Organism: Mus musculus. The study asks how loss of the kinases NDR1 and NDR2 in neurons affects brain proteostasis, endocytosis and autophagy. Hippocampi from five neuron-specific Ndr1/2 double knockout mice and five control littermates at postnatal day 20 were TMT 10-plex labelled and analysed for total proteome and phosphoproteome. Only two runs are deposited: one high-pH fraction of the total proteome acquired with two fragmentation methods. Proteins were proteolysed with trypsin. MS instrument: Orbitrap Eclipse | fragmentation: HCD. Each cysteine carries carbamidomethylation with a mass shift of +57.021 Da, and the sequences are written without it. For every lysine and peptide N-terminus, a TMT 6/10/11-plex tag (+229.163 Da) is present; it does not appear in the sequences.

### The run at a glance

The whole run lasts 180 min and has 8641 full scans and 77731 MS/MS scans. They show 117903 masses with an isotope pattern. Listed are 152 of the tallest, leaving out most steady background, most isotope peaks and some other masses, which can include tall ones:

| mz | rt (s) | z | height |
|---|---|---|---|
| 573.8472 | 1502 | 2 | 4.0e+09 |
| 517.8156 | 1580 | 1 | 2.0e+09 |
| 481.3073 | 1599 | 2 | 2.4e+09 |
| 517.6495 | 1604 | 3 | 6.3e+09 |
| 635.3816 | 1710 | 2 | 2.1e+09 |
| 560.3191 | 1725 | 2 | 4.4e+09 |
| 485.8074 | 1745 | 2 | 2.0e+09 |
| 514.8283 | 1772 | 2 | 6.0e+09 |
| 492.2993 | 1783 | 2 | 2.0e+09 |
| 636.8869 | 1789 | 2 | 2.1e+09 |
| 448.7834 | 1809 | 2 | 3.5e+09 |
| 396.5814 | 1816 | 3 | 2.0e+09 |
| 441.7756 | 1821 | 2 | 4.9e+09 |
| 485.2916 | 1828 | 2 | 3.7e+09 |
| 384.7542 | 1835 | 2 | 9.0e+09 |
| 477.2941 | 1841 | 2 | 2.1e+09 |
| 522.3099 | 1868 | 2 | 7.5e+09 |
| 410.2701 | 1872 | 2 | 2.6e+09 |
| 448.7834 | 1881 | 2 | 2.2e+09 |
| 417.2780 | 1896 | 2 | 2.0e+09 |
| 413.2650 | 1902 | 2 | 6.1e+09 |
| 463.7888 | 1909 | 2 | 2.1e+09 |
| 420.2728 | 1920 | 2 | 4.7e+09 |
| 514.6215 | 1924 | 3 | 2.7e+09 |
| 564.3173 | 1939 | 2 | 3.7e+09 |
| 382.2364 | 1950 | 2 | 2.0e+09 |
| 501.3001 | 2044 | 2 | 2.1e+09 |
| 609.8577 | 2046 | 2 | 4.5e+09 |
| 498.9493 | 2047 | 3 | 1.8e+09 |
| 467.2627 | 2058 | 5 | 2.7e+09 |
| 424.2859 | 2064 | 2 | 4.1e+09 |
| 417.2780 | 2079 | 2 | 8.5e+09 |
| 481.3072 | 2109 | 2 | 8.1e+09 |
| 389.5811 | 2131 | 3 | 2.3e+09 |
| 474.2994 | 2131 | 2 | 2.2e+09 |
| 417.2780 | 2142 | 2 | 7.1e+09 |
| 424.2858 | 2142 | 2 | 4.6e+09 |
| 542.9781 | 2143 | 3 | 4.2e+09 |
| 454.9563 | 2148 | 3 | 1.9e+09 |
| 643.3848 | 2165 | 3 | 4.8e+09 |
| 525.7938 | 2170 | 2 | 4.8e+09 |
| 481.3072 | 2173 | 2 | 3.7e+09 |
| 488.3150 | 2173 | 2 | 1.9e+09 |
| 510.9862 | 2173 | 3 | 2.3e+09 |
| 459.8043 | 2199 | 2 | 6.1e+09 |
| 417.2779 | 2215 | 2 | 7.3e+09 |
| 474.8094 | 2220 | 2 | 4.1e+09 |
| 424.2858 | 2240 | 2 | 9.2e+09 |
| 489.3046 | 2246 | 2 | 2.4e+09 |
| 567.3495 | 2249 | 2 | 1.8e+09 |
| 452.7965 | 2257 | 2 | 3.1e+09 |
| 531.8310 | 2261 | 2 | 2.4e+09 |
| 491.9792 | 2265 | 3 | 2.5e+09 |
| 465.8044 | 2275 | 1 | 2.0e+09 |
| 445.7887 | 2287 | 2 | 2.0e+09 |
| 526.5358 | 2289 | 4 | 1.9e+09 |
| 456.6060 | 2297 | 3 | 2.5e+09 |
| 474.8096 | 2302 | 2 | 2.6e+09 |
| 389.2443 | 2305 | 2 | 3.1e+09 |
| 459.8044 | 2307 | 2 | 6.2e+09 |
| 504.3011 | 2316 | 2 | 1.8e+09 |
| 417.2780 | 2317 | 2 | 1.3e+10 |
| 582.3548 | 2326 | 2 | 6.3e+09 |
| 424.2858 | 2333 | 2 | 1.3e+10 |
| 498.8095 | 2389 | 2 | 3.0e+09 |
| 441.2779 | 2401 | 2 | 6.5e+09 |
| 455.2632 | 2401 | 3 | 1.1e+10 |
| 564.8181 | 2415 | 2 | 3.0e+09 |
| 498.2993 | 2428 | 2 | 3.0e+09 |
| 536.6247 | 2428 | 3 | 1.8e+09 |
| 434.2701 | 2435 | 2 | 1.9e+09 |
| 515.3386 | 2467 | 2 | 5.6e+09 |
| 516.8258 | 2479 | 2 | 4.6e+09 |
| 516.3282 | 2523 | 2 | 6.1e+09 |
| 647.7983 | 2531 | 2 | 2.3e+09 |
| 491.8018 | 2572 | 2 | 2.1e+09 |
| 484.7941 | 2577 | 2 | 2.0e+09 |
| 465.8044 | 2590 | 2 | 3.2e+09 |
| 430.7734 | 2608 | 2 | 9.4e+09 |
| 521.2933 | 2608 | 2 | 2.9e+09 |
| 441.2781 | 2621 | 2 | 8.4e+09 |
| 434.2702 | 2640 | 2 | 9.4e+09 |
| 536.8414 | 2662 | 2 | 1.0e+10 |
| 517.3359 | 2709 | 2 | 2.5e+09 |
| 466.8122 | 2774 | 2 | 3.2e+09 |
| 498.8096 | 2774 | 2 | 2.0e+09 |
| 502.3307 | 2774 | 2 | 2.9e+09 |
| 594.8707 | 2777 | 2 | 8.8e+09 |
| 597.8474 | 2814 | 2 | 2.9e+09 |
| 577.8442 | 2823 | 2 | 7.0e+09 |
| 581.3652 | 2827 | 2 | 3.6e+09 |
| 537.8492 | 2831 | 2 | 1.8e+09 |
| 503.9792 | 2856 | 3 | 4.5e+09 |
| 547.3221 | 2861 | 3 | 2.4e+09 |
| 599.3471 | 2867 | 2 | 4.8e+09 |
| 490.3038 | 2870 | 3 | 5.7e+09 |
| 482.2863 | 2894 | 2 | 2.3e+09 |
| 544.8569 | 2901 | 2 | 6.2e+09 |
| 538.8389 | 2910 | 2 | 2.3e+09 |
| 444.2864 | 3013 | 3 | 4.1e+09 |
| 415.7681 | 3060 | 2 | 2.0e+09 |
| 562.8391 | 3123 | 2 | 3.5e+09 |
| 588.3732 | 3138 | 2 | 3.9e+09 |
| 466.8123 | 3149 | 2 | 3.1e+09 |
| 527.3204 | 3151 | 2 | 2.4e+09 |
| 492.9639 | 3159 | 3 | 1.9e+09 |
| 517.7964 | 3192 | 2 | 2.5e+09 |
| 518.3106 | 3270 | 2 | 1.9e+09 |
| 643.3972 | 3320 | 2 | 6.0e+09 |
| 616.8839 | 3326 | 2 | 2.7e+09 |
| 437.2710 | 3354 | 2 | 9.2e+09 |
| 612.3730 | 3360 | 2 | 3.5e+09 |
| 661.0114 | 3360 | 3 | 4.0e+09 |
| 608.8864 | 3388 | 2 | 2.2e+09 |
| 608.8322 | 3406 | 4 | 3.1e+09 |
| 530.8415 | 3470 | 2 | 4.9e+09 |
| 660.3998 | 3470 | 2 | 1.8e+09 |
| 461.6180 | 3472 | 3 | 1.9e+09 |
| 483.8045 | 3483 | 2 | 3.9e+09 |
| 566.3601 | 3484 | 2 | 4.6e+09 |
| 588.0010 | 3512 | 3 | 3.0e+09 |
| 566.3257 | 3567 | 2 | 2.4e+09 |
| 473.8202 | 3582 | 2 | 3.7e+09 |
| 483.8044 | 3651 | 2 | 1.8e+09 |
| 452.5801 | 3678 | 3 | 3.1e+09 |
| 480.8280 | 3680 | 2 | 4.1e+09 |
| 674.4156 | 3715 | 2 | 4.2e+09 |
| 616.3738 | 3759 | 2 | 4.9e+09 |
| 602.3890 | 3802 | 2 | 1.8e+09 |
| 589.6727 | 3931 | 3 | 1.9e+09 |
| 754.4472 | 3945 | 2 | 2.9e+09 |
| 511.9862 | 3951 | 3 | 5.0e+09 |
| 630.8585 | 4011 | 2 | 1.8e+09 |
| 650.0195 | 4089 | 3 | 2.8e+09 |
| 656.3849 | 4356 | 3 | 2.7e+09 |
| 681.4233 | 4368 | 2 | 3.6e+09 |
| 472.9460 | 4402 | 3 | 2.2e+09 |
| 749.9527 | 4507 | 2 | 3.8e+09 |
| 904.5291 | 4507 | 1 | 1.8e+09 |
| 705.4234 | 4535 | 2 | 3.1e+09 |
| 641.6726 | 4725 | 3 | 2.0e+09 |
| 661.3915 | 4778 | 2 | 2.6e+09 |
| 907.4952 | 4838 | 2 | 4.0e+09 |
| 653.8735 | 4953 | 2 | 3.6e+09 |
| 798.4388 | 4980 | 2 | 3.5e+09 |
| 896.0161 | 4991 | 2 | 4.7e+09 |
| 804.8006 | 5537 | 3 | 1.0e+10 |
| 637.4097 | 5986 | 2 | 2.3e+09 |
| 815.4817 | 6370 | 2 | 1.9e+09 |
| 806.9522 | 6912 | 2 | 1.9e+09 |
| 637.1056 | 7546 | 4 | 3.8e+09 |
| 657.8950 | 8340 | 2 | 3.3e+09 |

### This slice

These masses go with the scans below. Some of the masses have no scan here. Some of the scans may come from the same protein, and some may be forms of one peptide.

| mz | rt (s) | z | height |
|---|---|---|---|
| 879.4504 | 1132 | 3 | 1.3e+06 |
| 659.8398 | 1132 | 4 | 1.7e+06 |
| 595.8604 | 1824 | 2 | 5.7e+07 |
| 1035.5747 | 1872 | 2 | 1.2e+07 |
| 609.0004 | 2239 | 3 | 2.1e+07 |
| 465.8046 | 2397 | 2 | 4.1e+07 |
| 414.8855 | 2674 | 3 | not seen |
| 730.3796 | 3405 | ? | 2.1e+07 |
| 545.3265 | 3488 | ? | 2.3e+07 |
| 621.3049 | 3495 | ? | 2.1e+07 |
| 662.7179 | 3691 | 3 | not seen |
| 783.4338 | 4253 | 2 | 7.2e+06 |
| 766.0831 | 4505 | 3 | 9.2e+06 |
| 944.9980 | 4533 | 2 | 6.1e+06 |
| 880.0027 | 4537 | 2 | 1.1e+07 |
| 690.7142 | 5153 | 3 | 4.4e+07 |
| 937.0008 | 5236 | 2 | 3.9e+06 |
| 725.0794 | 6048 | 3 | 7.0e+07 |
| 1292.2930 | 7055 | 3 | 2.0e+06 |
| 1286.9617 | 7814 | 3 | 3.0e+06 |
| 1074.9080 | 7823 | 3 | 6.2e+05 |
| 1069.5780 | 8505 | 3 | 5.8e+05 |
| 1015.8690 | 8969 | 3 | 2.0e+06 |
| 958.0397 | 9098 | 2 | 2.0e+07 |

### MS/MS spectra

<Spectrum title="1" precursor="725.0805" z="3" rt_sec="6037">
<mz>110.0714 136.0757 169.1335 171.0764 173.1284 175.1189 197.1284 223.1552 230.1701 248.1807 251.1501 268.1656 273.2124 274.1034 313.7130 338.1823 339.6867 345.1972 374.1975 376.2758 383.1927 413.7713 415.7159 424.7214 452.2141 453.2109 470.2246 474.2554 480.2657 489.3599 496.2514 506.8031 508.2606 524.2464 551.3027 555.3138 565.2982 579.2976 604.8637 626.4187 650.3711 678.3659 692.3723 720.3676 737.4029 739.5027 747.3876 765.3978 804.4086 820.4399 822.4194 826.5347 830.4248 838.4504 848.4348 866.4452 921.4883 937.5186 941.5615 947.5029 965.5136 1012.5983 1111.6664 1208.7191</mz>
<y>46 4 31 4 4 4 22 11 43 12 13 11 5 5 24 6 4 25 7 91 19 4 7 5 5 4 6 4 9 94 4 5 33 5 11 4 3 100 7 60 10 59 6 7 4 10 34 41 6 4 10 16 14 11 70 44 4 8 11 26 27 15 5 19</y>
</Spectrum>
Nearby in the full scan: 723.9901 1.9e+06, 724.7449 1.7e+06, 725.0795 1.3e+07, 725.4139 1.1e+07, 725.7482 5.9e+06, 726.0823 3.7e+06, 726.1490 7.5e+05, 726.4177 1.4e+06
Matches: {"DYAVSTVPVADSLHLK": "99%"}
Protein: N(G),N(G)-dimethylarginine dimethylaminohydrolase 1 (Ddah1, Q9CWS0)
Peak identities: {"376.2758": "y1", "489.3599": "y2", "626.4187": "y3", "313.7130": "y3 2+", "739.5027": "y4", "826.5347": "y5", "413.7713": "y5 2+", "941.5615": "y6", "1012.5983": "y7", "506.8031": "y7 2+", "1111.6664": "y8", "1208.7191": "y9", "604.8637": "y9 2+", "345.1972": "b1", "508.2606": "b2", "579.2976": "b3", "678.3659": "b4", "765.3978": "b5", "866.4452": "b6", "965.5136": "b7", "747.3876": "b5-H2O", "848.4348": "b6-H2O", "947.5029": "b7-H2O", "480.2657": "a2", "551.3027": "a3", "650.3711": "a4", "737.4029": "a5", "838.4504": "a6", "937.5186": "a7", "169.1335": "int. VP-CO", "197.1284": "int. VP", "223.1552": "int. LH-CO", "251.1501": "int. LH", "268.1656": "int. PVA", "274.1034": "int. ADS", "338.1823": "int. SLH", "383.1927": "int. PVAD", "453.2109": "int. DSLH", "470.2246": "int. PVADS", "110.0714": "imm H", "136.0757": "imm Y", "230.1701": "tag ion"}

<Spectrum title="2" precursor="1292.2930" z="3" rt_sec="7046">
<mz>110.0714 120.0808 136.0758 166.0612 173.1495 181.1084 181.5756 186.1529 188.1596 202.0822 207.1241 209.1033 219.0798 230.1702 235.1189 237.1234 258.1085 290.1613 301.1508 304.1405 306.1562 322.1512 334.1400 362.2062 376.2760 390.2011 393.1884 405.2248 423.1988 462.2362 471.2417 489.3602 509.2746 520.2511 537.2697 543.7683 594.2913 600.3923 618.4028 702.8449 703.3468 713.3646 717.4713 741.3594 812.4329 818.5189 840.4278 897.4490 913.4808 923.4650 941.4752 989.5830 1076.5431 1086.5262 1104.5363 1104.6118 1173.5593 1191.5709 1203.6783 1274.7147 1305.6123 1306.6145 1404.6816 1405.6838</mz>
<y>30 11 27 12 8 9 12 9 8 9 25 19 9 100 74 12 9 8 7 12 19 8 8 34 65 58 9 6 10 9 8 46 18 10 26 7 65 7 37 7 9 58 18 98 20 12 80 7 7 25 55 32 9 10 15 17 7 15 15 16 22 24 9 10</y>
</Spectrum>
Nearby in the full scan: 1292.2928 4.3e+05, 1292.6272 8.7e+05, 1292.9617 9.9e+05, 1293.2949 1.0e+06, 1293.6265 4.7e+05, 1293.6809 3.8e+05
Matches: {"CFGFVTYSNVEEADAAM[+15.9949]AASPHAVDGNTVELK": "99%"}
Protein: Heterogeneous nuclear ribonucleoprotein A0 (Hnrnpa0, Q9CX86)
Peak identities: {"376.2760": "y1", "489.3602": "y2", "618.4028": "y3", "717.4713": "y4", "818.5189": "y5", "989.5830": "y7", "1104.6118": "y8", "1203.6783": "y9", "1274.7147": "y10", "390.2011": "b1", "537.2697": "b2", "594.2913": "b3", "741.3594": "b4", "840.4278": "b5", "941.4752": "b6", "1104.5363": "b7", "1191.5709": "b8", "1305.6123": "b9", "1404.6816": "b10", "600.3923": "y3-H2O", "923.4650": "b6-H2O", "1086.5262": "b7-H2O", "1173.5593": "b8-H2O", "362.2062": "a1", "509.2746": "a2", "713.3646": "a4", "812.4329": "a5", "913.4808": "a6", "1076.5431": "a7", "181.1084": "int. HA-CO", "202.0822": "int. SN", "207.1241": "int. PH-CO", "209.1033": "int. HA", "219.0798": "int. AM[+15.9949]", "235.1189": "int. PH", "258.1085": "int. ADA", "301.1508": "int. SNV", "304.1405": "int. SPH-H2O", "306.1562": "int. PHA", "322.1512": "int. SPH", "393.1884": "int. ASPH", "405.2248": "int. PHAV", "423.1988": "int. HAVD", "520.2511": "int. PHAVD", "110.0714": "imm H", "120.0808": "imm F", "136.0758": "imm Y", "230.1702": "tag ion", "1306.6145": "b9 13C", "1405.6838": "b10 13C"}

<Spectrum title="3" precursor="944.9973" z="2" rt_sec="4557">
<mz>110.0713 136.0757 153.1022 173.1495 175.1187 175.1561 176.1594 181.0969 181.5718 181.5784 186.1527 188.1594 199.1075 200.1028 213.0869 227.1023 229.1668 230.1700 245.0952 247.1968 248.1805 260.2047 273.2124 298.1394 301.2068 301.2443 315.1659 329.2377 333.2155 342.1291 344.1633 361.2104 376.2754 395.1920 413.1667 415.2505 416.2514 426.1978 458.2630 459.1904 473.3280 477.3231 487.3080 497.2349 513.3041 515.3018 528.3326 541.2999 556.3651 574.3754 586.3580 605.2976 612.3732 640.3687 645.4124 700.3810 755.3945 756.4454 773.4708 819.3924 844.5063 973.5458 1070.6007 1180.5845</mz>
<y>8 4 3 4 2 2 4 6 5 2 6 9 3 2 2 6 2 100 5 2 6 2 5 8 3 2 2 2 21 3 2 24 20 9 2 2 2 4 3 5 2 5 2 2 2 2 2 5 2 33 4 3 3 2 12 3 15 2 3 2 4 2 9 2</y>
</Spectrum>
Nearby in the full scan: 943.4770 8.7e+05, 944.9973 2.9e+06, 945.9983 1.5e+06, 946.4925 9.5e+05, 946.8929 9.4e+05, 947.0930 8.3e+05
Matches: {"MPM[+15.9949]VDPEAQAPTK": "99%"}
Protein: Muscarinic acetylcholine receptor M1 (Chrm1, P12657)
Peak identities: {"376.2754": "y1", "477.3231": "y2", "574.3754": "y3", "645.4124": "y4", "773.4708": "y5", "844.5063": "y6", "973.5458": "y7", "1070.6007": "y8", "361.2104": "b1", "458.2630": "b2", "605.2976": "b3", "819.3924": "b5", "556.3651": "y3-H2O", "756.4454": "y5-NH3", "541.2999": "b3-CH4SO", "640.3687": "b4-CH4SO", "755.3945": "b5-CH4SO", "1180.5845": "b9-CH4SO", "333.2155": "a1", "298.1394": "int. PEA", "342.1291": "int. DPE", "344.1633": "int. PM[+15.9949]V", "413.1667": "int. DPEA", "426.1978": "int. PEAQ", "459.1904": "int. PM[+15.9949]VD", "497.2349": "int. PEAQA", "230.1700": "tag ion"}

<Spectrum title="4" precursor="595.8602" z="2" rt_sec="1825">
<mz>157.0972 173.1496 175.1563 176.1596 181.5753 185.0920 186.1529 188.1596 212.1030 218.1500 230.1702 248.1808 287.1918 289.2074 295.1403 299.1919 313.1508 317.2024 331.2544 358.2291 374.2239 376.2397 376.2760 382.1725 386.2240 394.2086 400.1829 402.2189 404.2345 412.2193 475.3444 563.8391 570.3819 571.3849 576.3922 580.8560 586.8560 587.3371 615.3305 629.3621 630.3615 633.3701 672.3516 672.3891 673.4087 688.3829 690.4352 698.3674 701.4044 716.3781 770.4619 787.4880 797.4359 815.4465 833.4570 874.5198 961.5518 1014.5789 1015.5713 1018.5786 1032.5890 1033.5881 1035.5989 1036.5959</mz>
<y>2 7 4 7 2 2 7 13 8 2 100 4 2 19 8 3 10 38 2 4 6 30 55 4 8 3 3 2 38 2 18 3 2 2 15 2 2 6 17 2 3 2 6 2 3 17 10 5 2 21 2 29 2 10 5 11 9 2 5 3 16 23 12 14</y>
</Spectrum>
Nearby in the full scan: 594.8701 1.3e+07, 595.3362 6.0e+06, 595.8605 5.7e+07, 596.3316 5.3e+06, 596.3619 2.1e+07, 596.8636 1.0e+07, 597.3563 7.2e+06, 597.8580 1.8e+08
Matches: {"SSPNTVK": "99%"}
Protein: Muscarinic acetylcholine receptor M1 (Chrm1, P12657)
Peak identities: {"376.2760": "y1", "475.3444": "y2", "576.3922": "y3", "690.4352": "y4", "787.4880": "y5", "874.5198": "y6", "317.2024": "b1", "404.2345": "b2", "615.3305": "b4", "716.3781": "b5", "815.4465": "b6", "673.4087": "y4-NH3", "770.4619": "y5-NH3", "386.2240": "b2-H2O", "698.3674": "b5-H2O", "797.4359": "b6-H2O", "289.2074": "a1", "376.2397": "a2", "587.3371": "a4", "688.3829": "a5", "586.8560": "prec-H2O 2+", "157.0972": "int. SP-CO", "185.0920": "int. SP", "212.1030": "int. PN", "295.1403": "int. PNT-H2O", "313.1508": "int. PNT", "400.1829": "int. SPNT", "412.2193": "int. PNTV", "230.1702": "tag ion"}

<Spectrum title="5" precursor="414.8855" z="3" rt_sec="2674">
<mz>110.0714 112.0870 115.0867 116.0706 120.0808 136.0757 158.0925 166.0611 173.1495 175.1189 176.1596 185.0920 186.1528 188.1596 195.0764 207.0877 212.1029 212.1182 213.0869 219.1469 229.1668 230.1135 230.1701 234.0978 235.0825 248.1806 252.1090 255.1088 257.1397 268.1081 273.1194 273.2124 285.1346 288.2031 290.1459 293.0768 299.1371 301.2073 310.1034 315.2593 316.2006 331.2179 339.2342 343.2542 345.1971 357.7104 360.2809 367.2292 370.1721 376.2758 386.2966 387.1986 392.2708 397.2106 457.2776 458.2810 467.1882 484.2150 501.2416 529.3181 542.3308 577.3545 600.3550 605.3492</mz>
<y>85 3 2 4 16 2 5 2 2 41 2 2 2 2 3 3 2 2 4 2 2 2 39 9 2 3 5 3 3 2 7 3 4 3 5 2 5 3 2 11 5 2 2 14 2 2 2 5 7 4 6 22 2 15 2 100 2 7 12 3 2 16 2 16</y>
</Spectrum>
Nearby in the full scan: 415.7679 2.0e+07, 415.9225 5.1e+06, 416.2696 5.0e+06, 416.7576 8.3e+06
Matches: {"IDFHNPDR": "99%"}
Protein: Guanine nucleotide-binding protein G(z) subunit alpha (Gnaz, O70443)
Peak identities: {"175.1189": "y1", "290.1459": "y2", "387.1986": "y3", "501.2416": "y4", "343.2542": "b1", "458.2810": "b2", "605.3492": "b3", "158.0925": "y1-NH3", "273.1194": "y2-NH3", "370.1721": "y3-NH3", "484.2150": "y4-NH3", "315.2593": "a1", "577.3545": "a3", "185.0920": "int. PD-CO", "212.1029": "int. NP", "213.0869": "int. PD", "252.1090": "int. HN", "257.1397": "int. FH-CO", "285.1346": "int. FH", "110.0714": "imm H", "112.0870": "imm R-NH3", "120.0808": "imm F", "230.1701": "tag ion"}

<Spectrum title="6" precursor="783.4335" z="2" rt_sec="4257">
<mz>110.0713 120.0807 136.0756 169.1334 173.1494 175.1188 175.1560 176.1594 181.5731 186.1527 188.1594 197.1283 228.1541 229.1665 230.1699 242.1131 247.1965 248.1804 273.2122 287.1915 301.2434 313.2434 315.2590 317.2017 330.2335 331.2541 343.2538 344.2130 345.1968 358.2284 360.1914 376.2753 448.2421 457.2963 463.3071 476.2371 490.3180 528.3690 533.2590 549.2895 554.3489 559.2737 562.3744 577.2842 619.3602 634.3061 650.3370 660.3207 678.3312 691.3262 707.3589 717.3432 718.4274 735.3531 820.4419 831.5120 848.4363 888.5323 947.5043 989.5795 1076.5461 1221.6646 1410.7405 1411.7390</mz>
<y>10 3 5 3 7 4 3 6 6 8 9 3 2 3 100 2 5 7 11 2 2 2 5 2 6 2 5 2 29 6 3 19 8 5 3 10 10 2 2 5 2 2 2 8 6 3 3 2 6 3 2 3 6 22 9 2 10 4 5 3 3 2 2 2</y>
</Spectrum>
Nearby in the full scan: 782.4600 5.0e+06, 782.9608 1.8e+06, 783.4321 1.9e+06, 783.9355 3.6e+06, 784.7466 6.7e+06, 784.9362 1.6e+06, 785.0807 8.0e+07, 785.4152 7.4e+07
Matches: {"DMTTGIVENK": "99%"}
Protein: Guanine nucleotide-binding protein G(z) subunit alpha (Gnaz, O70443)
Peak identities: {"376.2753": "y1", "490.3180": "y2", "619.3602": "y3", "718.4274": "y4", "831.5120": "y5", "888.5323": "y6", "989.5795": "y7", "1221.6646": "y9", "345.1968": "b1", "476.2371": "b2", "577.2842": "b3", "678.3312": "b4", "735.3531": "b5", "848.4363": "b6", "947.5043": "b7", "1076.5461": "b8", "559.2737": "b3-H2O", "660.3207": "b4-H2O", "717.3432": "b5-H2O", "317.2017": "a1", "448.2421": "a2", "549.2895": "a3", "650.3370": "a4", "707.3589": "a5", "820.4419": "a6", "230.1699": "tag ion"}

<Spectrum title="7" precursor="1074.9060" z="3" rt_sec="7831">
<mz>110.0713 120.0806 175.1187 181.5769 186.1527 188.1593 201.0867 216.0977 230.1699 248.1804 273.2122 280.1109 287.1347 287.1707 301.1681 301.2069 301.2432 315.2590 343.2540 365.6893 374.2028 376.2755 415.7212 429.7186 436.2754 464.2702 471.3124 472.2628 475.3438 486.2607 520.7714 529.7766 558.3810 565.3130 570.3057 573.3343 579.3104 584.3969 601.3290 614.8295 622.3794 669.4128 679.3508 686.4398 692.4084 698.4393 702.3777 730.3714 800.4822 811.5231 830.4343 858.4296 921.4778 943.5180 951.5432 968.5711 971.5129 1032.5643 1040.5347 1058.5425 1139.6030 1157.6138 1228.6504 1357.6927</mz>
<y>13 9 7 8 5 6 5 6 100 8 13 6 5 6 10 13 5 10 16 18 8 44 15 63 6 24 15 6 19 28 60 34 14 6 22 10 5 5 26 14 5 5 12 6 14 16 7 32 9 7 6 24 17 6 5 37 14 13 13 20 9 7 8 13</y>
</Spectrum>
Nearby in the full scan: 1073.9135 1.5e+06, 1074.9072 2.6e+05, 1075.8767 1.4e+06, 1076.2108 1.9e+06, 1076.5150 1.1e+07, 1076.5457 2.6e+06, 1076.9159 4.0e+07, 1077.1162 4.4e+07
Matches: {"LQLNIVEM[+15.9949]KDENATLDGGDVLFTGR": "90%"}
Protein: N(G),N(G)-dimethylarginine dimethylaminohydrolase 1 (Ddah1, Q9CWS0)
Peak identities: {"175.1187": "y1", "692.4084": "y6", "921.4778": "y9", "343.2540": "b1", "471.3124": "b2", "584.3969": "b3", "698.4393": "b4", "811.5231": "b5", "315.2590": "a1", "120.0806": "imm F", "230.1699": "tag ion"}
Likely also present: AYHEQLSVAEITNACFEPANQM[+15.9949]VK/3 at m/z 1075.54, with y1 376.2755, b2 464.2702, y2 475.3438, b3 601.3290, y3 622.3794, b4 730.3714, b5 858.4296, b6 971.5129, y7 1032.5643, b7 1058.5425, b8 1157.6138, b9 1228.6504, b10 1357.6927

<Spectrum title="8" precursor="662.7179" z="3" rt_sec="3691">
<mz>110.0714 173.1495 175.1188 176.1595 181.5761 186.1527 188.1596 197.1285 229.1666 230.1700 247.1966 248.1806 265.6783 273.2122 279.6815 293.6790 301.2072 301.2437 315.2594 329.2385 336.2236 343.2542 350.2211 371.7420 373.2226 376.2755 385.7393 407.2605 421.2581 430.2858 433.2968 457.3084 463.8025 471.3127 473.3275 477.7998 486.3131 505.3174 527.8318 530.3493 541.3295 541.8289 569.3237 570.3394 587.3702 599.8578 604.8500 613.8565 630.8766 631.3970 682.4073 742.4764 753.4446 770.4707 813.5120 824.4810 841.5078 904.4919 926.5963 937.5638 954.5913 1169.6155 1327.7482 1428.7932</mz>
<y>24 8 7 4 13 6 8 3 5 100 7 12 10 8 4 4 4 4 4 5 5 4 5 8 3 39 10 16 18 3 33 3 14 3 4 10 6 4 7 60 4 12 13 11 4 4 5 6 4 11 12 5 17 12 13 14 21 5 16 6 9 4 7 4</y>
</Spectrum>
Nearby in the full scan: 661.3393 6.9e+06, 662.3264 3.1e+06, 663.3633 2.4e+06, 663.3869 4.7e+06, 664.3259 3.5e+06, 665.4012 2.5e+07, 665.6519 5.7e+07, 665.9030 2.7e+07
Matches: {"ARELAALQGSETPGK": "99%"}
Protein: Muscarinic acetylcholine receptor M1 (Chrm1, P12657)
Peak identities: {"376.2755": "y1", "433.2968": "y2", "530.3493": "y3", "265.6783": "y3 2+", "631.3970": "y4", "904.4919": "y7", "301.2072": "b1", "457.3084": "b2", "293.6790": "b3 2+", "350.2211": "b4 2+", "770.4707": "b5", "385.7393": "b5 2+", "841.5078": "b6", "421.2581": "b6 2+", "954.5913": "b7", "477.7998": "b7 2+", "541.8289": "b8 2+", "570.3394": "b9 2+", "613.8565": "b10 2+", "569.3237": "b3-NH3", "682.4073": "b4-NH3", "753.4446": "b5-NH3", "824.4810": "b6-NH3", "937.5638": "b7-NH3", "604.8500": "b10-H2O 2+", "273.2122": "a1", "742.4764": "a5", "813.5120": "a6", "926.5963": "a7", "230.1700": "tag ion"}

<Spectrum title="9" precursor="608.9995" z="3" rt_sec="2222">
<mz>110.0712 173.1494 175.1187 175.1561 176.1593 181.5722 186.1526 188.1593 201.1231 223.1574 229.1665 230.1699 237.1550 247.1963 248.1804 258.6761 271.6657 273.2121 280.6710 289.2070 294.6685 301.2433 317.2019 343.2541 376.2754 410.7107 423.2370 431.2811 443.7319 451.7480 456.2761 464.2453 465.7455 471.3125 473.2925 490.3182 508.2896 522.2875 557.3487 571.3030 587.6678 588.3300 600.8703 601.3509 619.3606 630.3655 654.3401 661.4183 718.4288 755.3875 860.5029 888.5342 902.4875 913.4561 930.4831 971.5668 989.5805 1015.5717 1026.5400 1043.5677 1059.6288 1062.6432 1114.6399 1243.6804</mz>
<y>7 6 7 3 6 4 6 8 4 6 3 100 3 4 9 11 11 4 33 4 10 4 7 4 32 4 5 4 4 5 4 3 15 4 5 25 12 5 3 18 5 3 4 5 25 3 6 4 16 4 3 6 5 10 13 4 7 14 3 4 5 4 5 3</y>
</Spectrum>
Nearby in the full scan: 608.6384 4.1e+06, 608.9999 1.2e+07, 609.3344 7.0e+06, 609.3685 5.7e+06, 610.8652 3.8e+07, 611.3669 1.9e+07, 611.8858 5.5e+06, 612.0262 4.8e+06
Against scan 6, the neutral mass is about 259.12 Da heavier. Recurring here: scan 6's y1, y2, y3, y4, y6 and y7.
Matches: {"SRDM[+15.9949]TTGIVENK": "99%"}
Protein: Guanine nucleotide-binding protein G(z) subunit alpha (Gnaz, O70443)
Peak identities: {"376.2754": "y1", "490.3182": "y2", "619.3606": "y3", "718.4288": "y4", "888.5342": "y6", "989.5805": "y7", "317.2019": "b1", "237.1550": "b2 2+", "588.3300": "b3", "294.6685": "b3 2+", "473.2925": "y2-NH3", "601.3509": "y3-H2O", "971.5668": "y7-H2O", "456.2761": "b2-NH3", "571.3030": "b3-NH3", "930.4831": "b7-CH4SO", "1043.5677": "b8-CH4SO", "289.2070": "a1", "587.6678": "prec-CH4SO 3+", "230.1699": "tag ion"}

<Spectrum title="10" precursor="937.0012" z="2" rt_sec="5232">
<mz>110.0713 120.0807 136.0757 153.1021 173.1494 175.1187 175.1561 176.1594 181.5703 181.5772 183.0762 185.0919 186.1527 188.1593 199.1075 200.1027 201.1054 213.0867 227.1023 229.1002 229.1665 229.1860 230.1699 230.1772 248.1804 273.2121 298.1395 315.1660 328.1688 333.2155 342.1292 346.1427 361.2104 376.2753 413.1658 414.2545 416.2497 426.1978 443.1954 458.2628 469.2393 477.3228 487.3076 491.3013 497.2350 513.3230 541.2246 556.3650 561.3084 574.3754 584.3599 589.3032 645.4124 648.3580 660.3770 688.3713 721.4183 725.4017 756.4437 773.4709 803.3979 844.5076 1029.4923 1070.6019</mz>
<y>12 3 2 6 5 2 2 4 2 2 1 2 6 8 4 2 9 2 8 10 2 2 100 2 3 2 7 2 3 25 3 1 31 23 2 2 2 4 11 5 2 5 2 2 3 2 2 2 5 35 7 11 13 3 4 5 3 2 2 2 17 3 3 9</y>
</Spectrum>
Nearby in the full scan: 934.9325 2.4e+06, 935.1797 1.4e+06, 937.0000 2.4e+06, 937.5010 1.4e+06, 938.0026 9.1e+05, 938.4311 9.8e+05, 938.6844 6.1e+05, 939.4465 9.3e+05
Relative to scan 3, this peptide measures about 15.99 Da lighter. The peaks in common include scan 3's b2, y1, y2, y3, y4, y5, y6 and y8. Moved by the same mass: scan 3's b3 to 589.3032, b5 to 803.3979.
Matches: {"MPMVDPEAQAPTK": "99%"}
Protein: Muscarinic acetylcholine receptor M1 (Chrm1, P12657)
Peak identities: {"376.2753": "y1", "477.3228": "y2", "574.3754": "y3", "645.4124": "y4", "773.4709": "y5", "844.5076": "y6", "1070.6019": "y8", "361.2104": "b1", "458.2628": "b2", "589.3032": "b3", "688.3713": "b4", "803.3979": "b5", "1029.4923": "b7", "556.3650": "y3-H2O", "756.4437": "y5-NH3", "333.2155": "a1", "561.3084": "a3", "660.3770": "a4", "185.0919": "int. DP-CO", "199.1075": "int. PT", "200.1027": "int. AQ", "201.1054": "int. PM-CO", "213.0867": "int. DP", "227.1023": "int. PE", "229.1002": "int. PM", "298.1395": "int. PEA", "328.1688": "int. PMV", "342.1292": "int. DPE", "346.1427": "int. MVD", "413.1658": "int. DPEA", "426.1978": "int. PEAQ", "443.1954": "int. PMVD", "497.2350": "int. PEAQA", "230.1699": "tag ion"}

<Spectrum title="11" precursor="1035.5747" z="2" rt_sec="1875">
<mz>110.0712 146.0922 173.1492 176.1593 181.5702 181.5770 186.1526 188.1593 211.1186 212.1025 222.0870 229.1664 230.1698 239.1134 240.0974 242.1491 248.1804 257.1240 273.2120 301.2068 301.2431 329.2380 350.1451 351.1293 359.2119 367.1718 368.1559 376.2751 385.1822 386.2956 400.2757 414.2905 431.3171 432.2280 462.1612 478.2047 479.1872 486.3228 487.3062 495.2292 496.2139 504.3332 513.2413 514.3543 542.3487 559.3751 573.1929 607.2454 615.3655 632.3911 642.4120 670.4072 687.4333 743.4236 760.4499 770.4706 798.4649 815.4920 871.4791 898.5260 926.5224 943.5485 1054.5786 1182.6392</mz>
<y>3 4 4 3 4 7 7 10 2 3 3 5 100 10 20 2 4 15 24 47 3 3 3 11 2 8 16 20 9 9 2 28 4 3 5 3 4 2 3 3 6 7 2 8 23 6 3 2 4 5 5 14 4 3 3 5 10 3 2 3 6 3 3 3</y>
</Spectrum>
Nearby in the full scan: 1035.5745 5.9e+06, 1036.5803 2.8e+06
Matches: {"ALQQQQQQQQQQK": "99%"}
Protein: GRB10-interacting GYF protein 2 (Gigyf2, Q6Y7W8)
Peak identities: {"376.2751": "y1", "504.3332": "y2", "632.3911": "y3", "760.4499": "y4", "301.2068": "b1", "414.2905": "b2", "542.3487": "b3", "670.4072": "b4", "798.4649": "b5", "926.5224": "b6", "1054.5786": "b7", "1182.6392": "b8", "486.3228": "y2-H2O", "487.3062": "y2-NH3", "615.3655": "y3-NH3", "743.4236": "y4-NH3", "871.4791": "y5-NH3", "273.2120": "a1", "386.2956": "a2", "514.3543": "a3", "642.4120": "a4", "770.4706": "a5", "898.5260": "a6", "242.1491": "int. LQ", "257.1240": "int. QQ", "385.1822": "int. QQQ", "513.2413": "int. QQQQ", "230.1698": "tag ion"}

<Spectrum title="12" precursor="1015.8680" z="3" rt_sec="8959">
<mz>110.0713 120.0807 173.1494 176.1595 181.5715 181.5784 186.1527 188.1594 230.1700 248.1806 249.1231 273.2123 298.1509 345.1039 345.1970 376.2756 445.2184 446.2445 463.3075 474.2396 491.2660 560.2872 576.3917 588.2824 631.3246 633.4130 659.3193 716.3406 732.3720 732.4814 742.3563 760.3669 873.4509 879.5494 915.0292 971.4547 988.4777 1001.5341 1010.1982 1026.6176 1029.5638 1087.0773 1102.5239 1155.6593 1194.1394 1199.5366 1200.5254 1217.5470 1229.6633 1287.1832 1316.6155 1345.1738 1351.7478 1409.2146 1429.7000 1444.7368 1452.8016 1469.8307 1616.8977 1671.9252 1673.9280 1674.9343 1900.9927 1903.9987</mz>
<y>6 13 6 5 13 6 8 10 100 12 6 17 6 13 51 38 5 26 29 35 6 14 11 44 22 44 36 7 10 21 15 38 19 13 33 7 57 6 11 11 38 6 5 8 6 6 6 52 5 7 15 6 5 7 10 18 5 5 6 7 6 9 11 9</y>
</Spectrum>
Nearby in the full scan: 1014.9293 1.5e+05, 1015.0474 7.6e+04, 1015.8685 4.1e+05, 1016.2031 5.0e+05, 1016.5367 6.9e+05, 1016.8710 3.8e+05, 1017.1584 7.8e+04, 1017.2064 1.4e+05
Matches: {"DENATLDGGDVLFTGREFFVGLSK": "99%"}
Protein: N(G),N(G)-dimethylarginine dimethylaminohydrolase 1 (Ddah1, Q9CWS0)
Peak identities: {"376.2756": "y1", "463.3075": "y2", "576.3917": "y3", "633.4130": "y4", "732.4814": "y5", "879.5494": "y6", "1026.6176": "y7", "1155.6593": "y8", "1469.8307": "y11", "1616.8977": "y12", "915.0292": "y14 2+", "1029.5638": "y17 2+", "1087.0773": "y18 2+", "1194.1394": "y20 2+", "1229.6633": "y21 2+", "345.1970": "b1", "474.2396": "b2", "588.2824": "b3", "659.3193": "b4", "760.3669": "b5", "873.4509": "b6", "988.4777": "b7", "1102.5239": "b9", "1217.5470": "b10", "1316.6155": "b11", "1429.7000": "b12", "1351.7478": "y10-NH3", "1452.8016": "y11-NH3", "742.3563": "b5-H2O", "971.4547": "b7-NH3", "1199.5366": "b10-H2O", "1200.5254": "b10-NH3", "446.2445": "a2", "560.2872": "a3", "631.3246": "a4", "732.3720": "a5", "1010.1982": "prec-NH3 3+", "249.1231": "int. FT", "345.1039": "int. DGGD", "120.0807": "imm F", "230.1700": "tag ion"}

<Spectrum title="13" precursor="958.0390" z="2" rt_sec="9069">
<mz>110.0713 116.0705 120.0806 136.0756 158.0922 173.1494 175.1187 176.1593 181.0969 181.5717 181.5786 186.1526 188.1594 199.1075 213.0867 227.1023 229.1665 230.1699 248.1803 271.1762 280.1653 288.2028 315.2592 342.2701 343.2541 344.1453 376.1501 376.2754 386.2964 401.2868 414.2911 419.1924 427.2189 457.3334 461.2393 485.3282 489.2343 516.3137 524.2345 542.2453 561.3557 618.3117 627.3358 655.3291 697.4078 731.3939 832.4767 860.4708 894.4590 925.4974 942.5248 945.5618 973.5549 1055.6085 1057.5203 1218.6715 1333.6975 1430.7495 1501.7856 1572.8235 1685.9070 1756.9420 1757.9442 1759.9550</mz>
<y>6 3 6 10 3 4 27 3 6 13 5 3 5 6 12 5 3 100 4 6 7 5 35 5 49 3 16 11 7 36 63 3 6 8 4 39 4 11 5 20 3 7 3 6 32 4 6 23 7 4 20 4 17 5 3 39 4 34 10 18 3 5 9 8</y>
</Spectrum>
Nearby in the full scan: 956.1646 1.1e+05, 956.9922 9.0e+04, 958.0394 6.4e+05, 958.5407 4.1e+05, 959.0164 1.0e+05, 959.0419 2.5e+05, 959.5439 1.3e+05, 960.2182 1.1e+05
Matches: {"IAAPDYIPTVEDILR": "99%"}
Protein: Guanine nucleotide-binding protein G(z) subunit alpha (Gnaz, O70443)
Peak identities: {"175.1187": "y1", "288.2028": "y2", "401.2868": "y3", "516.3137": "y4", "942.5248": "y8", "1055.6085": "y9", "1218.6715": "y10", "1333.6975": "y11", "1430.7495": "y12", "1501.7856": "y13", "1572.8235": "y14", "343.2541": "b1", "414.2911": "b2", "485.3282": "b3", "697.4078": "b5", "860.4708": "b6", "973.5549": "b7", "158.0922": "y1-NH3", "271.1762": "y2-NH3", "925.4974": "y8-NH3", "315.2592": "a1", "386.2964": "a2", "457.3334": "a3", "832.4767": "a6", "945.5618": "a7", "181.0969": "int. PT-H2O", "199.1075": "int. PT", "213.0867": "int. PD", "344.1453": "int. VED", "376.1501": "int. PDY", "427.2189": "int. PTVE", "489.2343": "int. PDYI", "542.2453": "int. PTVED", "655.3291": "int. PTVEDI", "136.0756": "imm Y", "230.1699": "tag ion"}

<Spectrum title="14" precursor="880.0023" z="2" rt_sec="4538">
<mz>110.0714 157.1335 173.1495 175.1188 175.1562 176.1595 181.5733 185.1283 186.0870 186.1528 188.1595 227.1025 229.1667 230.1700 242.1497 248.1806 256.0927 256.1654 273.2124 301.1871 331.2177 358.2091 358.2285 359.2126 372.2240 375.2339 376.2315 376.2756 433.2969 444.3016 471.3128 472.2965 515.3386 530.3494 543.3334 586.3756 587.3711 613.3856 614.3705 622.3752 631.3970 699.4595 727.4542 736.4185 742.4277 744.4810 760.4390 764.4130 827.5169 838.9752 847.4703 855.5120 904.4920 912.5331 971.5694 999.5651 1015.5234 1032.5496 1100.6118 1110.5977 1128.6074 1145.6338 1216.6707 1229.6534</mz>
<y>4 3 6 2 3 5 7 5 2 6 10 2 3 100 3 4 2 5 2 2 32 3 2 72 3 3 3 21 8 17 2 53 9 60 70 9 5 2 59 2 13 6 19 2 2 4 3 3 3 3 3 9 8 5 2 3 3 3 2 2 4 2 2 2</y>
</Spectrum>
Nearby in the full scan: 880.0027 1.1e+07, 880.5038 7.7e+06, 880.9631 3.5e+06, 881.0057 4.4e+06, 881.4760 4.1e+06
Compared with scan 8, this peptide measures about 227.14 Da lighter. The peaks in common include that scan's y1, y2, y3, y4 and y7. Moved by the same mass: that scan's b5 to 543.3334 (b3 here), b6 to 614.3705 (b4 here), b7 to 727.4542 (b5 here).
Matches: {"ELAALQGSETPGK": "99%"}
Protein: Muscarinic acetylcholine receptor M1 (Chrm1, P12657)
Peak identities: {"376.2756": "y1", "433.2969": "y2", "530.3494": "y3", "631.3970": "y4", "760.4390": "y5", "847.4703": "y6", "904.4920": "y7", "1032.5496": "y8", "1145.6338": "y9", "1216.6707": "y10", "359.2126": "b1", "472.2965": "b2", "543.3334": "b3", "614.3705": "b4", "727.4542": "b5", "855.5120": "b6", "912.5331": "b7", "999.5651": "b8", "1128.6074": "b9", "1229.6534": "b10", "613.3856": "y4-H2O", "742.4277": "y5-H2O", "1015.5234": "y8-NH3", "1110.5977": "b9-H2O", "331.2177": "a1", "444.3016": "a2", "515.3386": "a3", "586.3756": "a4", "699.4595": "a5", "827.5169": "a6", "971.5694": "a8", "1100.6118": "a9", "157.1335": "int. LA-CO", "185.1283": "int. LA", "186.0870": "int. QG", "242.1497": "int. LQ", "256.1654": "int. LAA", "230.1700": "tag ion"}

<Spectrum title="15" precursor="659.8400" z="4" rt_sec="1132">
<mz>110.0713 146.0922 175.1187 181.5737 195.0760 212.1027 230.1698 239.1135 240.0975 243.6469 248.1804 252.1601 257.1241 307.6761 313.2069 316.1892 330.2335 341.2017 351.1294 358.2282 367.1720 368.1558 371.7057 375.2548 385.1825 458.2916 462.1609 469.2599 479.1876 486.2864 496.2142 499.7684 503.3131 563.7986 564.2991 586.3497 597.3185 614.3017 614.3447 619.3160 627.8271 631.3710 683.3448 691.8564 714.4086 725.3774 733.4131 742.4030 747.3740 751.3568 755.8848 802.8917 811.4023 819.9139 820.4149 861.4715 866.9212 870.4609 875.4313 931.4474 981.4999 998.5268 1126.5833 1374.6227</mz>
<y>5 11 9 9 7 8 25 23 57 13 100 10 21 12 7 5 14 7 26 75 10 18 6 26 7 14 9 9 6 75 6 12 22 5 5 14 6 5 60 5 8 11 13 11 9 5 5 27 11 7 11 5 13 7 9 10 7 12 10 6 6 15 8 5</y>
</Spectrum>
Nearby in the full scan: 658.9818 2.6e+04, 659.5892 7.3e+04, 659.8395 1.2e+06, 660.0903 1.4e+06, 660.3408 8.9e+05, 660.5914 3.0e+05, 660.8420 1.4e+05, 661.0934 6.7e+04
Matches: {"QQQQQQQQQQQHQQSNRAR with an M+2 precursor": "85%"}
Protein: GRB10-interacting GYF protein 2 (Gigyf2, Q6Y7W8)
Peak identities: {"175.1187": "y1", "358.2282": "b1", "486.2864": "b2", "614.3447": "b3", "742.4030": "b4", "870.4609": "b5", "998.5268": "b6", "1126.5833": "b7", "469.2599": "b2-NH3", "597.3185": "b3-NH3", "725.3774": "b4-NH3", "981.4999": "b6-NH3", "330.2335": "a1", "458.2916": "a2", "586.3497": "a3", "714.4086": "a4", "385.1825": "int. QQQ", "110.0713": "imm H", "230.1698": "tag ion"}

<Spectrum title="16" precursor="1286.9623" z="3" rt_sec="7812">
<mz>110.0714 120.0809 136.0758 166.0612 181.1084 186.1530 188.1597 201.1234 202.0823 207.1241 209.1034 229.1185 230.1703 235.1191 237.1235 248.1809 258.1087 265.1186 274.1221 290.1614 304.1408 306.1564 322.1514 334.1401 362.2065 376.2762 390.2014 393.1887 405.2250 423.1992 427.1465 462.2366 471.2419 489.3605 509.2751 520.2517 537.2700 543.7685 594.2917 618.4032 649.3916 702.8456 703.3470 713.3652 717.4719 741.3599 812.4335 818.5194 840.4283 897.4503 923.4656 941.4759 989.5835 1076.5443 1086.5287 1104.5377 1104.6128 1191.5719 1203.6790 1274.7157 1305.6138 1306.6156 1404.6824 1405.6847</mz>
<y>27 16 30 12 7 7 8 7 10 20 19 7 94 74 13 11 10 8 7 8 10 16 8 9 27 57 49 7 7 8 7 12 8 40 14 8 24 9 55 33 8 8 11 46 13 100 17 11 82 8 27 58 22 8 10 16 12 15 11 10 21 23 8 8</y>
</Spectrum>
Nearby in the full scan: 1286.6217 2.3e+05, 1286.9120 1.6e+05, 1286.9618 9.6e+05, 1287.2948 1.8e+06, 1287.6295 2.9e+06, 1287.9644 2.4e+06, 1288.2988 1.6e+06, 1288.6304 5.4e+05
Compared with scan 2, the neutral mass is about 15.99 Da lighter. The peaks in common include that scan's y2, y3, y4, y5, y7, y8, y9 and y10.
Matches: {"CFGFVTYSNVEEADAAMAASPHAVDGNTVELK": "99%"}
Protein: Heterogeneous nuclear ribonucleoprotein A0 (Hnrnpa0, Q9CX86)
Peak identities: {"376.2762": "y1", "489.3605": "y2", "618.4032": "y3", "717.4719": "y4", "818.5194": "y5", "989.5835": "y7", "1104.6128": "y8", "1203.6790": "y9", "1274.7157": "y10", "390.2014": "b1", "537.2700": "b2", "594.2917": "b3", "741.3599": "b4", "840.4283": "b5", "941.4759": "b6", "1104.5377": "b7", "1191.5719": "b8", "1305.6138": "b9", "1404.6824": "b10", "923.4656": "b6-H2O", "1086.5287": "b7-H2O", "362.2065": "a1", "509.2751": "a2", "713.3652": "a4", "812.4335": "a5", "1076.5443": "a7", "181.1084": "int. HA-CO", "201.1234": "int. VT", "202.0823": "int. SN", "207.1241": "int. PH-CO", "209.1034": "int. HA", "229.1185": "int. VE", "235.1191": "int. PH", "237.1235": "int. TY-CO", "258.1087": "int. ADA", "265.1186": "int. TY", "274.1221": "int. AAM", "304.1408": "int. SPH-H2O", "306.1564": "int. PHA", "322.1514": "int. SPH", "393.1887": "int. ASPH", "405.2250": "int. PHAV", "423.1992": "int. HAVD", "520.2517": "int. PHAVD", "110.0714": "imm H", "120.0809": "imm F", "136.0758": "imm Y", "230.1703": "tag ion", "1306.6156": "b9 13C", "1405.6847": "b10 13C"}

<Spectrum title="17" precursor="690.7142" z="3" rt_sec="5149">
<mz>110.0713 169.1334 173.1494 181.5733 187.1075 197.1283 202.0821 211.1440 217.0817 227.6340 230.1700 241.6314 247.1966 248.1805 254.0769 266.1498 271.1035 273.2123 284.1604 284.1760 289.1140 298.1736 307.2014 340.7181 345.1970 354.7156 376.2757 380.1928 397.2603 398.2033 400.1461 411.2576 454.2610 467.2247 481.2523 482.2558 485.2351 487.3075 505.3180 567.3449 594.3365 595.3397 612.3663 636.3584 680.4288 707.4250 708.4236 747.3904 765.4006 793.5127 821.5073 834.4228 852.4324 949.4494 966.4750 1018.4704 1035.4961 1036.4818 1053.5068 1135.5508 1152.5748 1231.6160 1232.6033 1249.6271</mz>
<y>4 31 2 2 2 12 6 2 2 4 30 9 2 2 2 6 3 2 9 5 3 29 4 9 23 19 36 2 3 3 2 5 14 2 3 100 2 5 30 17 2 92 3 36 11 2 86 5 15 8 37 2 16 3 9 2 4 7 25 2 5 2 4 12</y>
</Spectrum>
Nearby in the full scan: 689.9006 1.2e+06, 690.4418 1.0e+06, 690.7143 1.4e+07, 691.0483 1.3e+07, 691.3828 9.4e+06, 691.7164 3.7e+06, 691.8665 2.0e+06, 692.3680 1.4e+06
Matches: {"DHLLIPVSNSEMEK": "99%"}
Protein: N(G),N(G)-dimethylarginine dimethylaminohydrolase 1 (Ddah1, Q9CWS0)
Peak identities: {"376.2757": "y1", "505.3180": "y2", "636.3584": "y3", "765.4006": "y4", "852.4324": "y5", "966.4750": "y6", "1053.5068": "y7", "1152.5748": "y8", "1249.6271": "y9", "345.1970": "b1", "482.2558": "b2", "241.6314": "b2 2+", "595.3397": "b3", "298.1736": "b3 2+", "708.4236": "b4", "354.7156": "b4 2+", "821.5073": "b5", "411.2576": "b5 2+", "487.3075": "y2-H2O", "747.3904": "y4-H2O", "834.4228": "y5-H2O", "949.4494": "y6-NH3", "1035.4961": "y7-H2O", "1036.4818": "y7-NH3", "1135.5508": "y8-NH3", "1231.6160": "y9-H2O", "1232.6033": "y9-NH3", "454.2610": "a2", "567.3449": "a3", "680.4288": "a4", "793.5127": "a5", "169.1334": "int. PV-CO", "187.1075": "int. VS", "197.1283": "int. PV", "202.0821": "int. SN", "211.1440": "int. IP", "217.0817": "int. SE", "266.1498": "int. PVS-H2O", "271.1035": "int. SNS-H2O", "284.1604": "int. PVS", "289.1140": "int. SNS", "398.2033": "int. PVSN", "485.2351": "int. PVSNS", "110.0713": "imm H", "230.1700": "tag ion"}

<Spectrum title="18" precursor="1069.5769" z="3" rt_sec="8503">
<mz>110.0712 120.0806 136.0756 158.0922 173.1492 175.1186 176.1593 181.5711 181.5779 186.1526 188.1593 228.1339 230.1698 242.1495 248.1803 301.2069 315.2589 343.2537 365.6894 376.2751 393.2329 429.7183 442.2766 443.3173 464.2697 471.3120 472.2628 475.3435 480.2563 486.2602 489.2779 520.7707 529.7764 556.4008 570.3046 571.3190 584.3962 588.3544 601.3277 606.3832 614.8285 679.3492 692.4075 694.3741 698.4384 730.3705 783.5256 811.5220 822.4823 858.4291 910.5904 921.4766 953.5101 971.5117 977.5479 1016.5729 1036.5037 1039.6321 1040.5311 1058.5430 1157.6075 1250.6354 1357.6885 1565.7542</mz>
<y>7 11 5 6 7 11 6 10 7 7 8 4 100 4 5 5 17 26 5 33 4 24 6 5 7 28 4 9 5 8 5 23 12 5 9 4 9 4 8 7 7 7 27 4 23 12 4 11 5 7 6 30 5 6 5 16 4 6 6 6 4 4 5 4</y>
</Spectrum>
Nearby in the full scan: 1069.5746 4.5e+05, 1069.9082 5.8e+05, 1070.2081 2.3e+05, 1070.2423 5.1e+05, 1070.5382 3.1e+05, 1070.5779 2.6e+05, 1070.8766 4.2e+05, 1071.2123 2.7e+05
Against scan 7, the neutral mass is about 15.99 Da lighter. Recurring here: scan 7's b1, b2, b3, b4, b5, y1, y6 and y9.
Matches: {"LQLNIVEMKDENATLDGGDVLFTGR": "99%"}
Protein: N(G),N(G)-dimethylarginine dimethylaminohydrolase 1 (Ddah1, Q9CWS0)
Peak identities: {"175.1186": "y1", "480.2563": "y4", "692.4075": "y6", "921.4766": "y9", "1036.5037": "y10", "1250.6354": "y12", "343.2537": "b1", "471.3120": "b2", "584.3962": "b3", "698.4384": "b4", "811.5220": "b5", "910.5904": "b6", "1039.6321": "b7", "158.0922": "y1-NH3", "315.2589": "a1", "443.3173": "a2", "556.4008": "a3", "783.5256": "a5", "120.0806": "imm F", "230.1698": "tag ion"}
Likely also present: AYHEQLSVAEITNACFEPANQMVK/3 at m/z 1070.21, with y1 376.2751, b2 464.2697, y2 475.3435, b3 601.3277, y3 606.3832, b4 730.3705, b5 858.4291, b6 971.5117, y7 1016.5729, b7 1058.5430, b8 1157.6075, b10 1357.6885

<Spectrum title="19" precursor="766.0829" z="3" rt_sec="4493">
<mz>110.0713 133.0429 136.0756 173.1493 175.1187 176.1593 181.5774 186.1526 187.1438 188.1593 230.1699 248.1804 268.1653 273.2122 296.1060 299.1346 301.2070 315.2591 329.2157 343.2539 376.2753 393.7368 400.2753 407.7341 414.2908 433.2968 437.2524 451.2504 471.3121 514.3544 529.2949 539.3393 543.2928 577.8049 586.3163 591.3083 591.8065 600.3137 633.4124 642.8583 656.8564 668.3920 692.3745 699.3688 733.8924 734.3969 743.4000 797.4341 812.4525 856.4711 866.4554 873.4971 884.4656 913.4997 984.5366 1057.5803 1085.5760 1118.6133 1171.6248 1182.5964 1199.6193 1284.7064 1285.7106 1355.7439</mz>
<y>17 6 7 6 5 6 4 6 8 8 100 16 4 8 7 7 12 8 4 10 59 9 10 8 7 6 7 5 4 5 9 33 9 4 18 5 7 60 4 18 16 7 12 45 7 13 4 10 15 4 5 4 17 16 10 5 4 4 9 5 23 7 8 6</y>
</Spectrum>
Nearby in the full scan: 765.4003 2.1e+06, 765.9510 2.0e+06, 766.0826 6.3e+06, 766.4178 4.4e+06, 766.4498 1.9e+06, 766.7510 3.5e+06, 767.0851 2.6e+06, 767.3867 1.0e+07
Matches: {"AVREESPSNLATLCYK": "99%"}
Protein: Protein HID1 (Hid1, Q8R1F6)
Peak identities: {"376.2753": "y1", "539.3393": "y2", "699.3688": "y3", "812.4525": "y4", "913.4997": "y5", "984.5366": "y6", "301.2070": "b1", "400.2753": "b2", "407.7341": "b5 2+", "451.2504": "b6 2+", "1085.5760": "b8", "543.2928": "b8 2+", "1199.6193": "b9", "600.3137": "b9 2+", "656.8564": "b10 2+", "692.3745": "b11 2+", "668.3920": "b4-NH3", "797.4341": "b5-NH3", "884.4656": "b6-NH3", "1182.5964": "b9-NH3", "591.3083": "b9-H2O 2+", "591.8065": "b9-NH3 2+", "733.8924": "b12-H2O 2+", "273.2122": "a1", "1057.5803": "a8", "1171.6248": "a9", "299.1346": "int. PSN", "133.0429": "imm C(cam)", "136.0756": "imm Y", "230.1699": "tag ion"}

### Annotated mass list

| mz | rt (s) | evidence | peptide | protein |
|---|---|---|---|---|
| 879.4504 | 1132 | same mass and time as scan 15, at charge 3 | QQQQQQQQQQQHQQSNRAR with an M+2 precursor | Gigyf2 |
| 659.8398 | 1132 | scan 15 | QQQQQQQQQQQHQQSNRAR with an M+2 precursor | Gigyf2 |
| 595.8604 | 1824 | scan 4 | SSPNTVK | Chrm1 |
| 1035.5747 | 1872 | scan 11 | ALQQQQQQQQQQK | Gigyf2 |
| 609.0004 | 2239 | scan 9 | SRDM[+15.9949]TTGIVENK | Gnaz |
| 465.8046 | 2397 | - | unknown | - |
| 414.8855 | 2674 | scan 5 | IDFHNPDR | Gnaz |
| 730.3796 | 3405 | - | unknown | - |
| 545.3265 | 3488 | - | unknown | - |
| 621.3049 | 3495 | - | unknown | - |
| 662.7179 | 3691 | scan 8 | ARELAALQGSETPGK | Chrm1 |
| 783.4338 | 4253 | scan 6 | DMTTGIVENK | Gnaz |
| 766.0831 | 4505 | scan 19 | AVREESPSNLATLCYK | Hid1 |
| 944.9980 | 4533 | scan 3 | MPM[+15.9949]VDPEAQAPTK | Chrm1 |
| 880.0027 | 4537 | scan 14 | ELAALQGSETPGK | Chrm1 |
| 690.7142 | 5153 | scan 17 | DHLLIPVSNSEMEK | Ddah1 |
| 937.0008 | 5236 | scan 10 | MPMVDPEAQAPTK | Chrm1 |
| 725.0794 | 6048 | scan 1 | DYAVSTVPVADSLHLK | Ddah1 |
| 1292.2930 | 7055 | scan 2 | CFGFVTYSNVEEADAAM[+15.9949]AASPHAVDGNTVELK | Hnrnpa0 |
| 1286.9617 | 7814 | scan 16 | CFGFVTYSNVEEADAAMAASPHAVDGNTVELK | Hnrnpa0 |
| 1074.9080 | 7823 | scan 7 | LQLNIVEM[+15.9949]KDENATLDGGDVLFTGR | Ddah1 |
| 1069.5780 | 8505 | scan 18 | LQLNIVEMKDENATLDGGDVLFTGR | Ddah1 |
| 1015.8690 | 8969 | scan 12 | DENATLDGGDVLFTGREFFVGLSK | Ddah1 |
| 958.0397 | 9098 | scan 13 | IAAPDYIPTVEDILR | Gnaz |

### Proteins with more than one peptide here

- Scans 1, 7, 12, 17 and 18: 4 peptides of N(G),N(G)-dimethylarginine dimethylaminohydrolase 1 (Ddah1, Q9CWS0). These scans cover residues 112-144, 160-175 and 254-267 of its 285 residues.
- Scans 3, 4, 8, 10 and 14: 4 peptides of Muscarinic acetylcholine receptor M1 (Chrm1, P12657). These scans cover residues 219-233, 304-316 and 321-327 of its 460 residues.
- Scans 5, 6, 9 and 13: 4 peptides of Guanine nucleotide-binding protein G(z) subunit alpha (Gnaz, O70443). These scans cover residues 93-100 and 163-189 of its 355 residues.
- Scans 11 and 15: 2 peptides of GRB10-interacting GYF protein 2 (Gigyf2, Q6Y7W8). These scans cover residues 975-987 and 1018-1036 of its 1291 residues.